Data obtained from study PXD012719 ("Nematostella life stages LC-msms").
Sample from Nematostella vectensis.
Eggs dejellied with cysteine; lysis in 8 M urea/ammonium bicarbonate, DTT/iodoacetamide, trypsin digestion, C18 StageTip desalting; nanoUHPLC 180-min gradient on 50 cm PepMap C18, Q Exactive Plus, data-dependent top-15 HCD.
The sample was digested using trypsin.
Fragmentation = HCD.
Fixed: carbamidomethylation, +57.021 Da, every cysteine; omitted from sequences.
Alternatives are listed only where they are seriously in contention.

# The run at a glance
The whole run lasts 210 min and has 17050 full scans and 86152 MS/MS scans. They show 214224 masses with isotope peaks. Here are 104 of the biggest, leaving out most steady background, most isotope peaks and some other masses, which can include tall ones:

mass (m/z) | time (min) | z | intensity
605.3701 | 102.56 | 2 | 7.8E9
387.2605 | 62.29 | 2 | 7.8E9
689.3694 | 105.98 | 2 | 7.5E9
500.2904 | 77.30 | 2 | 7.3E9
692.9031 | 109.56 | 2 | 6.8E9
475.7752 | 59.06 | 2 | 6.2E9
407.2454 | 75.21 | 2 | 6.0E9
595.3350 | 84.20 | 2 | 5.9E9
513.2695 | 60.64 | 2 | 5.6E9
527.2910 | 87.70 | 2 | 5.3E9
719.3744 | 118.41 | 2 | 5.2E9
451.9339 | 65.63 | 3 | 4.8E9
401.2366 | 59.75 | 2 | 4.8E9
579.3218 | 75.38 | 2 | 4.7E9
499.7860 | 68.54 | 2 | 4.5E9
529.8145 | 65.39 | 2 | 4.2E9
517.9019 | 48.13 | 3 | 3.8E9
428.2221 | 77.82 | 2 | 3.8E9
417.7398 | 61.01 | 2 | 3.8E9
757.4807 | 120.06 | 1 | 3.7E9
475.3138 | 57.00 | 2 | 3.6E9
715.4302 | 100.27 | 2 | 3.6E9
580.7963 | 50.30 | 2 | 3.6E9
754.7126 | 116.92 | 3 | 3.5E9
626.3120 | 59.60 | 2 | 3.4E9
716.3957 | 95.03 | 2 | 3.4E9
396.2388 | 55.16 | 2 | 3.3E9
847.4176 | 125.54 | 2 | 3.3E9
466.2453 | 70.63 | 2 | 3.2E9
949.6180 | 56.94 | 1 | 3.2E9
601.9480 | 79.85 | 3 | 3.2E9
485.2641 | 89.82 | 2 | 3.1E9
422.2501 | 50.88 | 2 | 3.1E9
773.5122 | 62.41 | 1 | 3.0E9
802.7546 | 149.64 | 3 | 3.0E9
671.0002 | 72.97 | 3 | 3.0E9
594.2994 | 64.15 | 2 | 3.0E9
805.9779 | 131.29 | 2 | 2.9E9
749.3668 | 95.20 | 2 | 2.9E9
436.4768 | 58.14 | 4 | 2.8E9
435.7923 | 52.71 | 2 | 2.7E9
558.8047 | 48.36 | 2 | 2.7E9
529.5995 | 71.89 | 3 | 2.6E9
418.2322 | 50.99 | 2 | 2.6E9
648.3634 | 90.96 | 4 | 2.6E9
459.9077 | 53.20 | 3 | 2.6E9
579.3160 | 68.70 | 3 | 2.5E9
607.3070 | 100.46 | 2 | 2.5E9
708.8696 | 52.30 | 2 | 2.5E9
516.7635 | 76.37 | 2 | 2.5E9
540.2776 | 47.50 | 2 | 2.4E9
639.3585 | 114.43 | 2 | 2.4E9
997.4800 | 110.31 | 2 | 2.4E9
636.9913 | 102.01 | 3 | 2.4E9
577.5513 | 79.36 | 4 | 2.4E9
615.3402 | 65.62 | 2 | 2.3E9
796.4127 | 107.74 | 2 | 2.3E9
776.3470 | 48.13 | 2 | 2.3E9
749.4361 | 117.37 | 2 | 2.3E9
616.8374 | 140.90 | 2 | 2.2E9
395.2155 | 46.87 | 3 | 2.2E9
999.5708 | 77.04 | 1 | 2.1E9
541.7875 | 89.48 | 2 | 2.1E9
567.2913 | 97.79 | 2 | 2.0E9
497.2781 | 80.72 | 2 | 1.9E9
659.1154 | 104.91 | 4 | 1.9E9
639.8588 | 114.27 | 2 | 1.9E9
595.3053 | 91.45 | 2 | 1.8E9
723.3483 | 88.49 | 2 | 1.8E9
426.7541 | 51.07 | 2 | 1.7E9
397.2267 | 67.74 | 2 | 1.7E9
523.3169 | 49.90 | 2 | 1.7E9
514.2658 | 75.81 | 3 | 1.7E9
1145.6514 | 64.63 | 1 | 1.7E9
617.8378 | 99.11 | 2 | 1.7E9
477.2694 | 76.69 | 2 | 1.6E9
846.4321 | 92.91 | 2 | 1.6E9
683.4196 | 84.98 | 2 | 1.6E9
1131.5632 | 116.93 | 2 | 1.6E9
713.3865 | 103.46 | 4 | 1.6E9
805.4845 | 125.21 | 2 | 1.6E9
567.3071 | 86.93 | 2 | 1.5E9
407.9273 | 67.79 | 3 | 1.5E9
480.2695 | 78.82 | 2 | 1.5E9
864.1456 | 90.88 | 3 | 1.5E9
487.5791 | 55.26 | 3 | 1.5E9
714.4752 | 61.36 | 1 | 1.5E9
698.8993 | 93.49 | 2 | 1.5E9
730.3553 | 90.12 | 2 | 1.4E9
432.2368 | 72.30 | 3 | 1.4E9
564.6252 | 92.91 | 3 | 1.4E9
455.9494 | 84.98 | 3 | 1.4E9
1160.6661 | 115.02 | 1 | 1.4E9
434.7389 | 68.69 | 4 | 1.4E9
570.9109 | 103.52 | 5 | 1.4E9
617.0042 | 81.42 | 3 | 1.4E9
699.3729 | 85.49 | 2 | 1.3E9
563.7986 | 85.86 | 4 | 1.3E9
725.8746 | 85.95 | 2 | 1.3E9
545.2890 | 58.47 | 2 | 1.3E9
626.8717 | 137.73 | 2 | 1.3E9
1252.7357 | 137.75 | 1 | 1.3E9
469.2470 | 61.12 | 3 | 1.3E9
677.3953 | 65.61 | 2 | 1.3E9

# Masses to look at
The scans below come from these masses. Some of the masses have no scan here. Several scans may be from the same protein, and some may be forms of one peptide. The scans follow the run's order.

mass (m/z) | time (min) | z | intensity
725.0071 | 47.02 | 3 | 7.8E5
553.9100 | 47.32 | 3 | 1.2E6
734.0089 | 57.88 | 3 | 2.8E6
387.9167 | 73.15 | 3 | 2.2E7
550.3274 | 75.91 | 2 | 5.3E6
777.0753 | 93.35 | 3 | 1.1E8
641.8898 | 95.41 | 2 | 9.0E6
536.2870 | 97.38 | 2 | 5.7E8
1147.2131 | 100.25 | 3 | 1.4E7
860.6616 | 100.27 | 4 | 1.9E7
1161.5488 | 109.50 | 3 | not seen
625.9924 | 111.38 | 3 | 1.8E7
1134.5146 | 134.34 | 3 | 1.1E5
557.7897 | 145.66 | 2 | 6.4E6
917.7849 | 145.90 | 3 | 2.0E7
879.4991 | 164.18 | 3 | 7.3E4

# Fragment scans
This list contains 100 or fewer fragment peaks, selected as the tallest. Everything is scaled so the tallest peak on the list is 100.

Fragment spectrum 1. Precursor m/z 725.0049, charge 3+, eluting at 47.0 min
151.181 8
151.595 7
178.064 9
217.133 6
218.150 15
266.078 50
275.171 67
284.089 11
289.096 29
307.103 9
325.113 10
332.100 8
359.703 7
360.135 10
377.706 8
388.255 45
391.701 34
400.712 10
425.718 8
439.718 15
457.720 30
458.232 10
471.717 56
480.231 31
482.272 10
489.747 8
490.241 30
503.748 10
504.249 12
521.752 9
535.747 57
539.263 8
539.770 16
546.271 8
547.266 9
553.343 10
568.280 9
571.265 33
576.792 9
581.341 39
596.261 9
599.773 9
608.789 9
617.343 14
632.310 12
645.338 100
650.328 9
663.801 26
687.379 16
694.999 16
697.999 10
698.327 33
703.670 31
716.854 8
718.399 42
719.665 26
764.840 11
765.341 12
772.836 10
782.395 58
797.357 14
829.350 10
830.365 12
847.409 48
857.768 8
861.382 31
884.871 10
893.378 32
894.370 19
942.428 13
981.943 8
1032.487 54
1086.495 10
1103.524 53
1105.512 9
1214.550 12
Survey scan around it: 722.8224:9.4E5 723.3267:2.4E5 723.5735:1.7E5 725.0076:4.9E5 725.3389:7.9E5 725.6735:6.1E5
Possible sequences:
- M(+15.99)REIVHCQAGQCGNQIGAK: very high, 99%
Source protein: Tubulin beta chain (NEMVEDRAFT_v1g167737, A7S8I3)
Labelled peaks: 218.150 y2 | 275.171 y3 | 388.255 y4 | 687.379 y7 | 847.409 y8 | 1032.487 y10 | 1103.524 y11 | 764.840 y14^2 | 546.271 b4 | 645.338 b5 | 782.395 b6 | 391.701 b6^2 | 942.428 b7 | 471.717 b7^2 | 535.747 b8^2 | 571.265 b9^2 | 599.773 b10^2 | 663.801 b11^2 | 829.350 b14^2 | 893.378 b15^2 | 1086.495 y11-NH3 | 1214.550 y12-NH3 | 482.272 b4-CH4SO | 581.341 b5-CH4SO | 718.399 b6-CH4SO | 884.871 b15-NH3^2 | 617.343 a5 | 703.670 parent-CH4SO^3 | 289.096 CQ internal | 332.100 CGN internal | 360.135 CQA internal | 765.341 y14^2+i

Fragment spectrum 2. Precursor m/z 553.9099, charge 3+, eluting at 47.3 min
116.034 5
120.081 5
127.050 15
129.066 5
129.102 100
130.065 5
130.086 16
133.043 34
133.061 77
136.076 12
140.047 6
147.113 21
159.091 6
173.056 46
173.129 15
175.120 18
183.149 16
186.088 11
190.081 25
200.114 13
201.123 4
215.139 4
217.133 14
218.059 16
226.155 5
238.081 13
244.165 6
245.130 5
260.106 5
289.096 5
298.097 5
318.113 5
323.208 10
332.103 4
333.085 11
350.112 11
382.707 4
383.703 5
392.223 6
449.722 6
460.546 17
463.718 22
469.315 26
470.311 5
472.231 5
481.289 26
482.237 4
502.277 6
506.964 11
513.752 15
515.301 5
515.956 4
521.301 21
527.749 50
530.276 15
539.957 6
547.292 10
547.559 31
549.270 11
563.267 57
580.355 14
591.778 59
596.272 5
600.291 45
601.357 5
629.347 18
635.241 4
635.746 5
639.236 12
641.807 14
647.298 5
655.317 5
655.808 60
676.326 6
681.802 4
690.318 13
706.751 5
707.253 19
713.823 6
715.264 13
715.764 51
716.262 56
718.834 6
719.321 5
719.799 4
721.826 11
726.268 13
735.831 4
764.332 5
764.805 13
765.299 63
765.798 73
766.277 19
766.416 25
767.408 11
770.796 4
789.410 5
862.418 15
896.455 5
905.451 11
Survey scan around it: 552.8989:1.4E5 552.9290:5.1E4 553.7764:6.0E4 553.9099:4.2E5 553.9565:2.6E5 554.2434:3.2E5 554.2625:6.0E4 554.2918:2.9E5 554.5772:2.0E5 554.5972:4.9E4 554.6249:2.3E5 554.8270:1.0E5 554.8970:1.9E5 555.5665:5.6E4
Possible sequences:
- MREIVHCQAGQCGN: very high, 99%
Source protein: Tubulin beta chain (NEMVEDRAFT_v1g167737, A7S8I3)
Labelled peaks: 133.061 y1 | 190.081 y2 | 350.112 y3 | 530.276 b4 | 629.347 b5 | 383.703 b6^2 | 463.718 b7^2 | 527.749 b8^2 | 563.267 b9^2 | 591.778 b10^2 | 655.808 b11^2 | 735.831 b12^2 | 764.332 b13^2 | 116.034 y1-NH3 | 173.056 y2-NH3 | 332.103 y3-H2O | 333.085 y3-NH3 | 647.298 b11-NH3^2 | 502.277 a4 | 133.043 immonium C(cam)

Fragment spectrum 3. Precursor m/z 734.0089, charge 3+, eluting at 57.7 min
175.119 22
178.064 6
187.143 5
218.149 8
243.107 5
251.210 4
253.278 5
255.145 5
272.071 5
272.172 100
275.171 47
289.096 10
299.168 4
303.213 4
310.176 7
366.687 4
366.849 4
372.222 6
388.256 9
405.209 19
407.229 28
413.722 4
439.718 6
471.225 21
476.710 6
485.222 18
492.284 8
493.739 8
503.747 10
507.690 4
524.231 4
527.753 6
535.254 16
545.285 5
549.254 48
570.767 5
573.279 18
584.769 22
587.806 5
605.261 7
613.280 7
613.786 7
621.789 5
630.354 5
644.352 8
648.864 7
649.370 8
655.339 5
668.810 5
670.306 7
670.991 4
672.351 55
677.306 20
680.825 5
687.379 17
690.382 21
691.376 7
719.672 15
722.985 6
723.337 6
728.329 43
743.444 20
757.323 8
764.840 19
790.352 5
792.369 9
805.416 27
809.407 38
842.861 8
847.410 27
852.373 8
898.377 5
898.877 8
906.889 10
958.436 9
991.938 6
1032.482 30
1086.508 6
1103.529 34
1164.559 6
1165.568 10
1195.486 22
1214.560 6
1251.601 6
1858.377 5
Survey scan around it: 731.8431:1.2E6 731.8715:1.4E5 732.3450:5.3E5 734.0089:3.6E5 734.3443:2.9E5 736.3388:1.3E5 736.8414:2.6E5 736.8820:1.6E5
Compared with scan 1, this peptide measures about 27.01 Da heavier. Shared peaks include scan 1's y2, y3, y4, y7, y8, y10, y11 and y14^2. Moved by the same mass, divided by the ion's charge: scan 1's b4 to 573.279, b5 to 672.351, b6 to 809.407, b6^2 to 405.209, b7^2 to 485.222.
Possible sequences:
- (+43.01)-MREIVHCQAGQCGNQIGAK: low, 50%
Source protein: Tubulin beta chain (NEMVEDRAFT_v1g167737, A7S8I3), if the peptide is right
Labelled peaks: 218.149 y2 | 275.171 y3 | 388.256 y4 | 630.354 y6 | 687.379 y7 | 847.410 y8 | 1032.482 y10 | 1103.529 y11 | 764.840 y14^2 | 573.279 b4 | 672.351 b5 | 809.407 b6 | 405.209 b6^2 | 485.222 b7^2 | 549.254 b8^2 | 584.769 b9^2 | 613.280 b10^2 | 677.306 b11^2 | 757.323 b12^2 | 842.861 b14^2 | 906.889 b15^2 | 991.938 b17^2 | 958.436 y9-NH3 | 1086.508 y11-NH3 | 1214.560 y12-NH3 | 792.369 b6-NH3 | 476.710 b7-NH3^2 | 898.377 b15-NH3^2 | 545.285 a4 | 644.352 a5 | 728.329 parent-NH3^3 | 243.107 NQ internal | 289.096 CQ internal | 613.786 b10^2+i | 898.877 b15-NH3^2+i

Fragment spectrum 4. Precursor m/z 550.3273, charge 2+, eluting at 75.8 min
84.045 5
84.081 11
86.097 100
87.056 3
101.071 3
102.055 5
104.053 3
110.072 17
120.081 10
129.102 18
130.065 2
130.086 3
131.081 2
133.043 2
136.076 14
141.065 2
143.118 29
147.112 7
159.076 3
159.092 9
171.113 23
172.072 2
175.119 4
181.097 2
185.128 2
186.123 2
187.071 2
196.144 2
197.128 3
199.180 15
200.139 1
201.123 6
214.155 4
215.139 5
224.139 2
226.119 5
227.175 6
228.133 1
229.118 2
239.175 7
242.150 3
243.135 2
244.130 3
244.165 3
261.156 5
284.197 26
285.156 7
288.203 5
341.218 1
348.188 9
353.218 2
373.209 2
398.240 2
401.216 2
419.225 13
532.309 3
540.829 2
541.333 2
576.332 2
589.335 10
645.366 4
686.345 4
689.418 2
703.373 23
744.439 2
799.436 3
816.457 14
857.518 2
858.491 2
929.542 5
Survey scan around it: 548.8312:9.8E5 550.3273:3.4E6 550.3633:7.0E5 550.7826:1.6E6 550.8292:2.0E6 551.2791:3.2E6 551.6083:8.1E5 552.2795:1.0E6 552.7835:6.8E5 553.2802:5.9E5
Possible sequences:
- GLLLNGIASNK: very high, 99%
Source protein: Phosphotransferase (NEMVEDRAFT_v1g229061, A7RZJ9)
Labelled peaks: 147.112 y1 | 261.156 y2 | 348.188 y3 | 419.225 y4 | 532.309 y5 | 589.335 y6 | 703.373 y7 | 816.457 y8 | 929.542 y9 | 171.113 b2 | 284.197 b3 | 129.102 y1-H2O | 130.086 y1-NH3 | 244.130 y2-NH3 | 401.216 y4-H2O | 686.345 y7-NH3 | 799.436 y8-NH3 | 143.118 a2 | 131.081 AS-CO internal | 141.065 AS-H2O internal | 159.076 AS internal | 172.072 NG internal | 185.128 IA internal | 199.180 LL-CO internal | 200.139 LN-CO internal | 227.175 LL internal | 228.133 LN internal | 242.150 GIA internal | 285.156 LNG internal | 341.218 LLN internal | 398.240 LLNG internal | 84.081 immonium K-NH3 | 86.097 immonium L/I | 87.056 immonium N

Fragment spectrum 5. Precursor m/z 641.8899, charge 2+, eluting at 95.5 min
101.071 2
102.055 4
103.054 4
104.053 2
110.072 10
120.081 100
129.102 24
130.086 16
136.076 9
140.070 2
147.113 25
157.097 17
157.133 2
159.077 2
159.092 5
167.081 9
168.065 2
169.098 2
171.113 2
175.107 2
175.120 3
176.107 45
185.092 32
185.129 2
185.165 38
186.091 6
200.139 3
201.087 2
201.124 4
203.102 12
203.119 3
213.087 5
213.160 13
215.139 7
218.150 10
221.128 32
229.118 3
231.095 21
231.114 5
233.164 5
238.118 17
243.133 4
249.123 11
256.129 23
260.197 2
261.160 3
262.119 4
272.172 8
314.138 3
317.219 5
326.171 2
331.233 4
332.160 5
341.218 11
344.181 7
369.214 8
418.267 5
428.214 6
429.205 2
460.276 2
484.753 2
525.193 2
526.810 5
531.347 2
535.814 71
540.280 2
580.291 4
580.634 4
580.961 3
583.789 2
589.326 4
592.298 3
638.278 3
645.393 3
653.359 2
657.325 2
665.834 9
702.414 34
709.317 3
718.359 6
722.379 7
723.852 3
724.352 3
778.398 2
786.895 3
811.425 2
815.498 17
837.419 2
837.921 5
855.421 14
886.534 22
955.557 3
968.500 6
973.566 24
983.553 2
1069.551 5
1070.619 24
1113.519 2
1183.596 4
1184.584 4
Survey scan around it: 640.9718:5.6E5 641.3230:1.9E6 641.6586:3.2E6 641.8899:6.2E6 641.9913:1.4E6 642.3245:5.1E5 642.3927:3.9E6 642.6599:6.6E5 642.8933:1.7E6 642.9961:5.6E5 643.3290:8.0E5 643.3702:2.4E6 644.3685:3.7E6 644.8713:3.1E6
Possible sequences:
- VLPSAIGNLTGLK: very high, 99%
Source protein: Leucine-rich repeat-containing protein 57 (NEMVEDRAFT_v1g172905, A7SPM2)
Labelled peaks: 147.113 y1 | 260.197 y2 | 317.219 y3 | 418.267 y4 | 531.347 y5 | 645.393 y6 | 702.414 y7 | 815.498 y8 | 886.534 y9 | 973.566 y10 | 1070.619 y11 | 535.814 y11^2 | 213.160 b2 | 129.102 y1-H2O | 130.086 y1-NH3 | 955.557 y10-H2O | 526.810 y11-H2O^2 | 185.165 a2 | 238.118 PSA-H2O internal | 256.129 PSA internal | 369.214 LPSA internal | 540.280 PSAIGN internal

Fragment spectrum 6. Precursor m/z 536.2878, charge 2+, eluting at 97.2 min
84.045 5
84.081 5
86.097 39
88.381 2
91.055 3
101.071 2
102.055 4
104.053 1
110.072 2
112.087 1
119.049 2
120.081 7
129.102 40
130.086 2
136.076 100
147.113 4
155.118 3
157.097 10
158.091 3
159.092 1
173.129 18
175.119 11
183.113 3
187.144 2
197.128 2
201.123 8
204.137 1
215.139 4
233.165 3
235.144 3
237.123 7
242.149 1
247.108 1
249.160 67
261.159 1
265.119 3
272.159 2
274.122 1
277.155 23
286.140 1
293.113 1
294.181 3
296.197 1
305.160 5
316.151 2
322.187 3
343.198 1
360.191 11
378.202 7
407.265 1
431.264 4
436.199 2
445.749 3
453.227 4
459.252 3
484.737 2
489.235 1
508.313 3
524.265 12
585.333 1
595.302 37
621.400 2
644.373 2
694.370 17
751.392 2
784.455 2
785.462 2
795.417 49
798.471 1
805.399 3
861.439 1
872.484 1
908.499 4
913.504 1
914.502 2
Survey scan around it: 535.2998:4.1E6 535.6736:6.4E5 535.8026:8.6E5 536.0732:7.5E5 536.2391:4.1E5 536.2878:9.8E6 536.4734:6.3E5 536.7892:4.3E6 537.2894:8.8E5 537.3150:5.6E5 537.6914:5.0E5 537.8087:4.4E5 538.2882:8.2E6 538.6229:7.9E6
Possible sequences:
- YLTVAAMFR: very high, 99%
Source protein: Tubulin beta chain (NEMVEDRAFT_v1g167737, A7S8I3)
Labelled peaks: 175.119 y1 | 322.187 y2 | 453.227 y3 | 524.265 y4 | 595.302 y5 | 694.370 y6 | 795.417 y7 | 908.499 y8 | 277.155 b2 | 378.202 b3 | 158.091 y1-NH3 | 305.160 y2-NH3 | 436.199 y3-NH3 | 445.749 y8-H2O^2 | 360.191 b3-H2O | 249.160 a2 | 173.129 TV-CO internal | 183.113 TV-H2O internal | 187.144 LT-CO internal | 197.128 LT-H2O internal | 201.123 TV internal | 215.139 LT internal | 242.149 VAA internal | 272.159 TVA internal | 274.122 AAM internal | 343.198 TVAA internal | 86.097 immonium L/I | 104.053 immonium M | 112.087 immonium R-NH3 | 120.081 immonium F | 136.076 immonium Y

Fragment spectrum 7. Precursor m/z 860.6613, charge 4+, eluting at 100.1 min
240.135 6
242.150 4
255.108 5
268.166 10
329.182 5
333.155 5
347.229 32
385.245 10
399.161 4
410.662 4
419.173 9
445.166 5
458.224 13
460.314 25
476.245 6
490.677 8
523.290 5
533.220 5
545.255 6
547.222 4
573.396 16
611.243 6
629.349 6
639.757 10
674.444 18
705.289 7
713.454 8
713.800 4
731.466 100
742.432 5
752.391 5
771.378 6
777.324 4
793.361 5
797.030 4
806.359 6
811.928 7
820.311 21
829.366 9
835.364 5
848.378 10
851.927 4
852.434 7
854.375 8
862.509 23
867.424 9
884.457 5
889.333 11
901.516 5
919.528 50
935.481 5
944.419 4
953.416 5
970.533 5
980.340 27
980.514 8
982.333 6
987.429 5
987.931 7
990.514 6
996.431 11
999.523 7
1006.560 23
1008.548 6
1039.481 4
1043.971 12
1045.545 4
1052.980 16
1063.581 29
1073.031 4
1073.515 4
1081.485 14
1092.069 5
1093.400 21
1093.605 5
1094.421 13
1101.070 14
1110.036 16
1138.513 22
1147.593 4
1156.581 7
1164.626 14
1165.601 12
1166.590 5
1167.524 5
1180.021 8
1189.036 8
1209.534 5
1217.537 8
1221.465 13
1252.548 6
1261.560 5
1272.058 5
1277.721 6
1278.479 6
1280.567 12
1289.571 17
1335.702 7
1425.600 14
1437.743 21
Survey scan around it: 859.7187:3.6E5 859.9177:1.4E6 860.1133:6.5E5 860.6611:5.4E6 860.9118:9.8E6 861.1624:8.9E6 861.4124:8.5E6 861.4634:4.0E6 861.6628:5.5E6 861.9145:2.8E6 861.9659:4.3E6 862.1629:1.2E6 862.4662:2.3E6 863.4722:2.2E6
Possible sequences:
- KEAESCDCIQGFQLTHSLGGGTGSGMGTLLISK: low, 50%
- KEAESCDCLQGFQLTHSLGGGTGSGMGTLLISK: low, 50%
Leucine and isoleucine cannot be told apart here.
Source protein: Tubulin beta chain (NEMVEDRAFT_v1g167737, A7S8I3)
Labelled peaks (top candidate): 347.229 y3 | 460.314 y4 | 573.396 y5 | 674.444 y6 | 731.466 y7 | 862.509 y8 | 919.528 y9 | 1006.560 y10 | 1063.581 y11 | 1164.626 y12 | 1335.702 y15 | 329.182 b3 | 458.224 b4 | 545.255 b5 | 705.289 b6 | 820.311 b7 | 410.662 b7^2 | 980.340 b8 | 490.677 b8^2 | 547.222 b9^2 | 611.243 b10^2 | 639.757 b11^2 | 777.324 b13^2 | 996.431 b17^2 | 1052.980 b18^2 | 1081.485 b19^2 | 1138.513 b21^2 | 1189.036 b22^2 | 1217.537 b23^2 | 1289.571 b25^2 | 713.454 y7-H2O | 901.516 y9-H2O | 523.290 y11-H2O^2 | 1147.593 y12-NH3 | 935.481 y20-NH3^2 | 999.523 y21-NH3^2 | 1101.070 y23-H2O^2 | 1165.601 y24-NH3^2 | 240.135 b2-H2O | 987.429 b17-H2O^2 | 987.931 b17-NH3^2 | 1043.971 b18-H2O^2 | 1180.021 b22-H2O^2 | 1252.548 b24-NH3^2 | 1280.567 b25-H2O^2 | 242.150 IQ internal | 333.155 QGF internal | 385.245 GTLL internal

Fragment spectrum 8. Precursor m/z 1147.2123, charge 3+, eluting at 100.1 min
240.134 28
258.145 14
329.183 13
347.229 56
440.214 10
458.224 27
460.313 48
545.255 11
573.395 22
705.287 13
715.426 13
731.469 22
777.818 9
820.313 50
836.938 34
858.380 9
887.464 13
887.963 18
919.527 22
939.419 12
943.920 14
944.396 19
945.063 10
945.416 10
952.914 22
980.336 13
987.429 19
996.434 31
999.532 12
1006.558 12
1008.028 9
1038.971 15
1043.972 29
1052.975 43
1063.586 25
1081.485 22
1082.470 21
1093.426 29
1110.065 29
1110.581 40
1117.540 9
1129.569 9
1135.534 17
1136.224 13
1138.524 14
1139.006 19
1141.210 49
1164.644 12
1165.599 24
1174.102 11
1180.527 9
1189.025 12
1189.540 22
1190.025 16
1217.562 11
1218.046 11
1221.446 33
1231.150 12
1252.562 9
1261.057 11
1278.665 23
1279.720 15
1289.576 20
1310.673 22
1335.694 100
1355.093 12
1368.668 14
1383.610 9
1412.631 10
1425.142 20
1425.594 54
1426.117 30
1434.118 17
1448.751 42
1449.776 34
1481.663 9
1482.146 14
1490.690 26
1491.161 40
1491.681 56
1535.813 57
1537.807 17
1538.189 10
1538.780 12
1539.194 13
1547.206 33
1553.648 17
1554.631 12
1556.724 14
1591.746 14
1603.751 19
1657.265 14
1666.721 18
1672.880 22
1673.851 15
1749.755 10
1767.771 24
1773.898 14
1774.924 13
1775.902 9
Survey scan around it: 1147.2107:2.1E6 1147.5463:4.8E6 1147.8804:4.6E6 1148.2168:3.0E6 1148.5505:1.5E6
Possible sequences:
- KEAESCDCIQGFQLTHSLGGGTGSGMGTLLISK: low, 50%
- KEAESCDCLQGFQLTHSLGGGTGSGMGTLLISK: low, 50%
Leucine and isoleucine cannot be told apart here.
Source protein: Tubulin beta chain (NEMVEDRAFT_v1g167737, A7S8I3)
Labelled peaks (top candidate): 347.229 y3 | 460.313 y4 | 573.395 y5 | 731.469 y7 | 919.527 y9 | 1006.558 y10 | 1063.586 y11 | 1164.644 y12 | 1278.665 y14 | 1335.694 y15 | 1535.813 y17 | 1672.880 y18 | 836.938 y18^2 | 1773.898 y19 | 887.464 y19^2 | 1008.028 y21^2 | 1110.065 y23^2 | 1174.102 y24^2 | 1310.673 y26^2 | 1591.746 y31^2 | 258.145 b2 | 329.183 b3 | 458.224 b4 | 545.255 b5 | 705.287 b6 | 820.313 b7 | 980.336 b8 | 1093.426 b9 | 1425.594 b12 | 1553.648 b13 | 1666.721 b14 | 1767.771 b15 | 952.914 b16^2 | 996.434 b17^2 | 1052.975 b18^2 | 1081.485 b19^2 | 1138.524 b21^2 | 1189.025 b22^2 | 1217.562 b23^2 | 1261.057 b24^2 | 1289.576 b25^2 | 1355.093 b26^2 | 1383.610 b27^2 | 1434.118 b28^2 | 1490.690 b29^2 | 1547.206 b30^2 | 1603.751 b31^2 | 999.532 y21-NH3^2 | 1165.599 y24-NH3^2 | 240.134 b2-H2O | 440.214 b4-H2O | 1749.755 b15-H2O | 943.920 b16-H2O^2 | 944.396 b16-NH3^2 | 987.429 b17-H2O^2 | 1043.972 b18-H2O^2 | 1180.527 b22-NH3^2 | 1252.562 b24-NH3^2 | 1425.142 b28-H2O^2 | 1481.663 b29-H2O^2 | 1482.146 b29-NH3^2 | 1538.189 b30-H2O^2 | 1141.210 parent-H2O^3 | 887.963 y19^2+i

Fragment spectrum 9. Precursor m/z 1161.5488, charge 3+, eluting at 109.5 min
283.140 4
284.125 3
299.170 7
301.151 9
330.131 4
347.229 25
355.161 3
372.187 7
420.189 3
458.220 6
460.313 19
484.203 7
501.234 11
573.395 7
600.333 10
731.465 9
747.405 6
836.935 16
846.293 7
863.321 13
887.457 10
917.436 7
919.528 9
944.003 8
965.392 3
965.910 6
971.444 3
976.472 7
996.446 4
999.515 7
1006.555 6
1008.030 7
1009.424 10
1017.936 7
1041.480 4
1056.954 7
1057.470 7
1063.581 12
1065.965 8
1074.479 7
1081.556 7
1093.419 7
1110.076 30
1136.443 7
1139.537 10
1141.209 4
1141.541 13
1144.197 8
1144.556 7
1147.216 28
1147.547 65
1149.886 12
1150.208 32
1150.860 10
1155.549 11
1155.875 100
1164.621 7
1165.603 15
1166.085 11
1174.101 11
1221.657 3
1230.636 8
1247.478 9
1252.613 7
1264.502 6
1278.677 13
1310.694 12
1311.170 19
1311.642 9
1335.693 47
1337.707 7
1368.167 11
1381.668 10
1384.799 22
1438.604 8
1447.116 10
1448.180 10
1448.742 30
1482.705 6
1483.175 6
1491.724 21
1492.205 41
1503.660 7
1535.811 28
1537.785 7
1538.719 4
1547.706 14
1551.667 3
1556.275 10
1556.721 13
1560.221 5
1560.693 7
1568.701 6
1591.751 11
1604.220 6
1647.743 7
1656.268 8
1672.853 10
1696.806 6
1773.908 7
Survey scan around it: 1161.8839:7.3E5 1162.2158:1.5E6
Possible sequences:
- (+43.01)-KEAESCDCIQGFQLTHSLGGGTGSGMGTLLISK: low, 40%
- (+43.01)-KEAESCDCLQGFQLTHSLGGGTGSGMGTLLISK: low, 40%
- K(+43.01)EAESCDCIQGFQLTHSLGGGTGSGMGTLLISK: very low, 5%
Source protein: Tubulin beta chain (NEMVEDRAFT_v1g167737, A7S8I3)
Labelled peaks (top candidate): 347.229 y3 | 460.313 y4 | 573.395 y5 | 731.465 y7 | 919.528 y9 | 1006.555 y10 | 1063.581 y11 | 1164.621 y12 | 1221.657 y13 | 1278.677 y14 | 1335.693 y15 | 1535.811 y17 | 1672.853 y18 | 836.935 y18^2 | 1773.908 y19 | 887.457 y19^2 | 944.003 y20^2 | 1008.030 y21^2 | 1081.556 y22^2 | 1110.076 y23^2 | 1174.101 y24^2 | 1230.636 y25^2 | 1368.167 y27^2 | 1448.180 y28^2 | 1491.724 y29^2 | 1591.751 y31^2 | 1656.268 y32^2 | 301.151 b2 | 372.187 b3 | 501.234 b4 | 863.321 b7 | 1136.443 b9 | 1264.502 b10 | 1017.936 b17^2 | 1074.479 b18^2 | 1568.701 b30^2 | 999.515 y21-NH3^2 | 1165.603 y24-NH3^2 | 1482.705 y29-H2O^2 | 1483.175 y29-NH3^2 | 1547.706 y30-NH3^2 | 1647.743 y32-NH3^2 | 283.140 b2-H2O | 284.125 b2-NH3 | 355.161 b3-NH3 | 484.203 b4-NH3 | 846.293 b7-NH3 | 1247.478 b10-NH3 | 965.910 b16-NH3^2 | 1009.424 b17-NH3^2 | 1065.965 b18-NH3^2 | 1447.116 b28-NH3^2 | 1503.660 b29-NH3^2 | 1155.549 parent-H2O^3 | 1155.875 parent-NH3^3 | 299.170 IQG internal | 330.131 EAE internal

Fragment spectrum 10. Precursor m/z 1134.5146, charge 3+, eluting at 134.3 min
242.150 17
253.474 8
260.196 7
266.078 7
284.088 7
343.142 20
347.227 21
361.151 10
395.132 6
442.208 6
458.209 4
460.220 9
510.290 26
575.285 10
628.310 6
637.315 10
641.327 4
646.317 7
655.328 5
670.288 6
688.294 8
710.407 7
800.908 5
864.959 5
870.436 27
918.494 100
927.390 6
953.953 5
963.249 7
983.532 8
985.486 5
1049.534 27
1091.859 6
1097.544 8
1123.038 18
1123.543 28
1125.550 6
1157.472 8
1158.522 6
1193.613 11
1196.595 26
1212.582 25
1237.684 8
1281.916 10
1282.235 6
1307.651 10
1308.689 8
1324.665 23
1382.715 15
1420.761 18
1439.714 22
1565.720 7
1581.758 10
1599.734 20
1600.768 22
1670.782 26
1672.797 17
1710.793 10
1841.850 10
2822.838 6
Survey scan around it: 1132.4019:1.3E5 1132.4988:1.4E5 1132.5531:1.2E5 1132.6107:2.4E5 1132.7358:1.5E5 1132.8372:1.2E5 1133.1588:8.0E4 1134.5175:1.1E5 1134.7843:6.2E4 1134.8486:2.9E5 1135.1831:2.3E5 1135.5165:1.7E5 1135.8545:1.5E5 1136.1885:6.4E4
Possible sequences:
- SSWVMTCAYAPSGSFVACGGLDNICSIYSLK: high, 90%
Source protein: Uncharacterized protein (NEMVEDRAFT_v1g105798, A7S5Z1)
Labelled peaks: 260.196 y2 | 347.227 y3 | 510.290 y4 | 710.407 y6 | 870.436 y7 | 1212.582 y10 | 1439.714 y13 | 1599.734 y14 | 1670.782 y15 | 1123.038 y21^2 | 361.151 b3 | 460.220 b4 | 1157.472 b10 | 1307.651 y11-H2O | 343.142 b3-H2O | 442.208 b4-H2O | 575.285 PSGSFV internal | 1123.543 y21^2+i

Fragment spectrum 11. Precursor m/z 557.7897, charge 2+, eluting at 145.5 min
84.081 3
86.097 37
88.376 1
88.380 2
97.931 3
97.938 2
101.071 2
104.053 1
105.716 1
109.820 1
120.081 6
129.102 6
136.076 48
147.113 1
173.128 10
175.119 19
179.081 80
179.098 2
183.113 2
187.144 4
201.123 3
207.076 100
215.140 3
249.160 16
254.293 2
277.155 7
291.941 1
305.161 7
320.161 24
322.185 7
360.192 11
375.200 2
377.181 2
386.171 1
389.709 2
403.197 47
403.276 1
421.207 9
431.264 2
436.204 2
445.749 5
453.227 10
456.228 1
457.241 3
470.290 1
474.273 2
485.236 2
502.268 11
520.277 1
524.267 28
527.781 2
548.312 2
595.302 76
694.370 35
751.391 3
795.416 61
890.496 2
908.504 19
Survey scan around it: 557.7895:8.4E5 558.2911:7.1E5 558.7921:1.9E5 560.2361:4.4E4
Relative to scan 6, this peptide measures about 43.00 Da heavier. Shared peaks include scan 6's y1, y2, y3, y4, y5, y6, y7 and y8. Shifted by that mass: that scan's b2 to 320.161, b3 to 421.207.
Possible sequences:
- (+43.01)-YLTVAAMFR: high, 90%
Source protein: Tubulin beta chain (NEMVEDRAFT_v1g167737, A7S8I3)
Labelled peaks: 175.119 y1 | 322.185 y2 | 453.227 y3 | 524.267 y4 | 595.302 y5 | 694.370 y6 | 795.416 y7 | 908.504 y8 | 207.076 b1 | 320.161 b2 | 421.207 b3 | 520.277 b4 | 305.161 y2-NH3 | 436.204 y3-NH3 | 890.496 y8-H2O | 445.749 y8-H2O^2 | 403.197 b3-H2O | 502.268 b4-H2O | 179.081 a1 | 173.128 TV-CO internal | 183.113 TV-H2O internal | 187.144 LT-CO internal | 201.123 TV internal | 215.140 LT internal | 86.097 immonium L/I | 104.053 immonium M | 120.081 immonium F | 136.076 immonium Y

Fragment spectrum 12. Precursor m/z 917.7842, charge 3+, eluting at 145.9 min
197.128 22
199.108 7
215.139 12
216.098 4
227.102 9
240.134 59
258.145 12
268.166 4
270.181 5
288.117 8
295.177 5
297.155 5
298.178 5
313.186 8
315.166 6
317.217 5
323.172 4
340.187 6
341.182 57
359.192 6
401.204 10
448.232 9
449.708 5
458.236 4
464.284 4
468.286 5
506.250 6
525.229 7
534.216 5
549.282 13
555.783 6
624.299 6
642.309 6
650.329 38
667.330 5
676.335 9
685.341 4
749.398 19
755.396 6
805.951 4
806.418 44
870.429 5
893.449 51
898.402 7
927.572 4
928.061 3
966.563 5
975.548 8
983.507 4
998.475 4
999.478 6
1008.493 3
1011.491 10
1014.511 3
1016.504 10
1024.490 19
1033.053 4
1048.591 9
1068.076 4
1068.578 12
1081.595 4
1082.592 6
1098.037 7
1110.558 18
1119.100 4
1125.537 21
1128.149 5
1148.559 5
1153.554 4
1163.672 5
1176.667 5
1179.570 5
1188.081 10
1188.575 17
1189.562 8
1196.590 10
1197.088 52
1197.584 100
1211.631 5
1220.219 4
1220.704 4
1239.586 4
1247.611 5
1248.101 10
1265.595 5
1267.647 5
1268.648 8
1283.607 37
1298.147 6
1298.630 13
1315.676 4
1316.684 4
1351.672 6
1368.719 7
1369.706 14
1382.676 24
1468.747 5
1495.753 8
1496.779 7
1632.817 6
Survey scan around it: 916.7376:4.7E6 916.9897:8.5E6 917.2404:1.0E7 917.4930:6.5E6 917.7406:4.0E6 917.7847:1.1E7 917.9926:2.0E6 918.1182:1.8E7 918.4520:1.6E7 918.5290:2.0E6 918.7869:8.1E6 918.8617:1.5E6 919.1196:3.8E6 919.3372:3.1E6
Possible sequences:
- (+43.01)-LTTPTYGDLNHLVSATMSGVTTCLR: high, 90%
Source protein: Tubulin beta chain (NEMVEDRAFT_v1g167737, A7S8I3)
Labelled peaks: 448.232 y3 | 549.282 y4 | 650.329 y5 | 749.398 y6 | 806.418 y7 | 893.449 y8 | 1024.490 y9 | 1125.537 y10 | 1283.607 y12 | 642.309 y12^2 | 1382.676 y13 | 1495.753 y14 | 1632.817 y15 | 1016.504 y19^2 | 1098.037 y20^2 | 1148.559 y21^2 | 1197.088 y22^2 | 1247.611 y23^2 | 258.145 b2 | 359.192 b3 | 685.341 b12^2 | 1468.747 b13 | 1265.595 y12-H2O | 1188.081 y22-H2O^2 | 1188.575 y22-NH3^2 | 240.134 b2-H2O | 341.182 b3-H2O | 1351.672 b12-H2O | 676.335 b12-H2O^2 | 199.108 TP internal | 401.204 TTPT internal | 534.216 PTYGD internal | 1197.584 y22^2+i

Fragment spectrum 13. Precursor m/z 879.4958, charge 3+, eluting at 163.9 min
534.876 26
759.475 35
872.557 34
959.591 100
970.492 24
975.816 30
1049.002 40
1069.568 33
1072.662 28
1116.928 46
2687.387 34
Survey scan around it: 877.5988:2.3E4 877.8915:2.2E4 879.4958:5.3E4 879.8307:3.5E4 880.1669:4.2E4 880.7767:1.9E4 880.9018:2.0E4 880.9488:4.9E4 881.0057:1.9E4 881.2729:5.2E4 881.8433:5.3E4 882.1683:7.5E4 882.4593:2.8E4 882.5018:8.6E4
Possible sequences:
- TLPLGFTFSFPVQQLSLTSGLLIR isolated at M+1: very low, 25%
- TLPLGFTFSFPVQ(+0.98)QLSLTSGLLIR: very low, 15%
- TLPLGFTFSFPVQQ(+0.98)LSLTSGLLIR: very low, 15%
The 1 Da shift has two readings: isotope or deamidation.
Source protein: Phosphotransferase (NEMVEDRAFT_v1g229061, A7RZJ9), if the peptide is right
Labelled peaks (top candidate): 759.475 y7 | 872.557 y8 | 959.591 y9 | 1072.662 y10

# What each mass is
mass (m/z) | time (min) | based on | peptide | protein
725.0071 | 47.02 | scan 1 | M(+15.99)REIVHCQAGQCGNQIGAK | Tubulin beta chain (A7S8I3)
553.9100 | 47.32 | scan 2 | MREIVHCQAGQCGN | Tubulin beta chain (A7S8I3)
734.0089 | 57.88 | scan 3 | (+43.01)-MREIVHCQAGQCGNQIGAK (uncertain) | Tubulin beta chain (A7S8I3), if the peptide is right
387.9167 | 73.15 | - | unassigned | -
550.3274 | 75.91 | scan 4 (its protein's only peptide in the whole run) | GLLLNGIASNK | Phosphotransferase (A7RZJ9) (rests on one peptide)
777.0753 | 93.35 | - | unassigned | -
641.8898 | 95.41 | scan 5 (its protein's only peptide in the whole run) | VLPSAIGNLTGLK | Leucine-rich repeat-containing protein 57 (A7SPM2) (rests on one peptide)
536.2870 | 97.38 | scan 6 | YLTVAAMFR | Tubulin beta chain (A7S8I3)
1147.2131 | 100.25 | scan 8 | KEAESCDCIQGFQLTHSLGGGTGSGMGTLLISK (I or L uncertain) | Tubulin beta chain (A7S8I3)
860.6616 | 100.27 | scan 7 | KEAESCDCIQGFQLTHSLGGGTGSGMGTLLISK (I or L uncertain) | Tubulin beta chain (A7S8I3)
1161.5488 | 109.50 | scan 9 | (+43.01)-KEAESCDCIQGFQLTHSLGGGTGSGMGTLLISK (site uncertain) | Tubulin beta chain (A7S8I3)
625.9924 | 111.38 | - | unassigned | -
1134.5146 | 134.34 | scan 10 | SSWVMTCAYAPSGSFVACGGLDNICSIYSLK | Uncharacterized protein (A7S5Z1)
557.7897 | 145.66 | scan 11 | (+43.01)-YLTVAAMFR | Tubulin beta chain (A7S8I3)
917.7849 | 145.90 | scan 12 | (+43.01)-LTTPTYGDLNHLVSATMSGVTTCLR | Tubulin beta chain (A7S8I3)
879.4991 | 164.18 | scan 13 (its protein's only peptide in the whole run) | TLPLGFTFSFPVQQLSLTSGLLIR isolated at M+1 (only a guess) | Phosphotransferase (A7RZJ9), if the peptide is right (rests on one peptide)

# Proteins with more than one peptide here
- Scans 1, 2, 6, 7, 8, 9, 11 and 12: 5 peptides of Tubulin beta chain (NEMVEDRAFT_v1g167737, A7S8I3). These scans cover residues 1-19, 122-154, 217-241 and 310-318 of its 446 residues. Scan 3 may belong here too.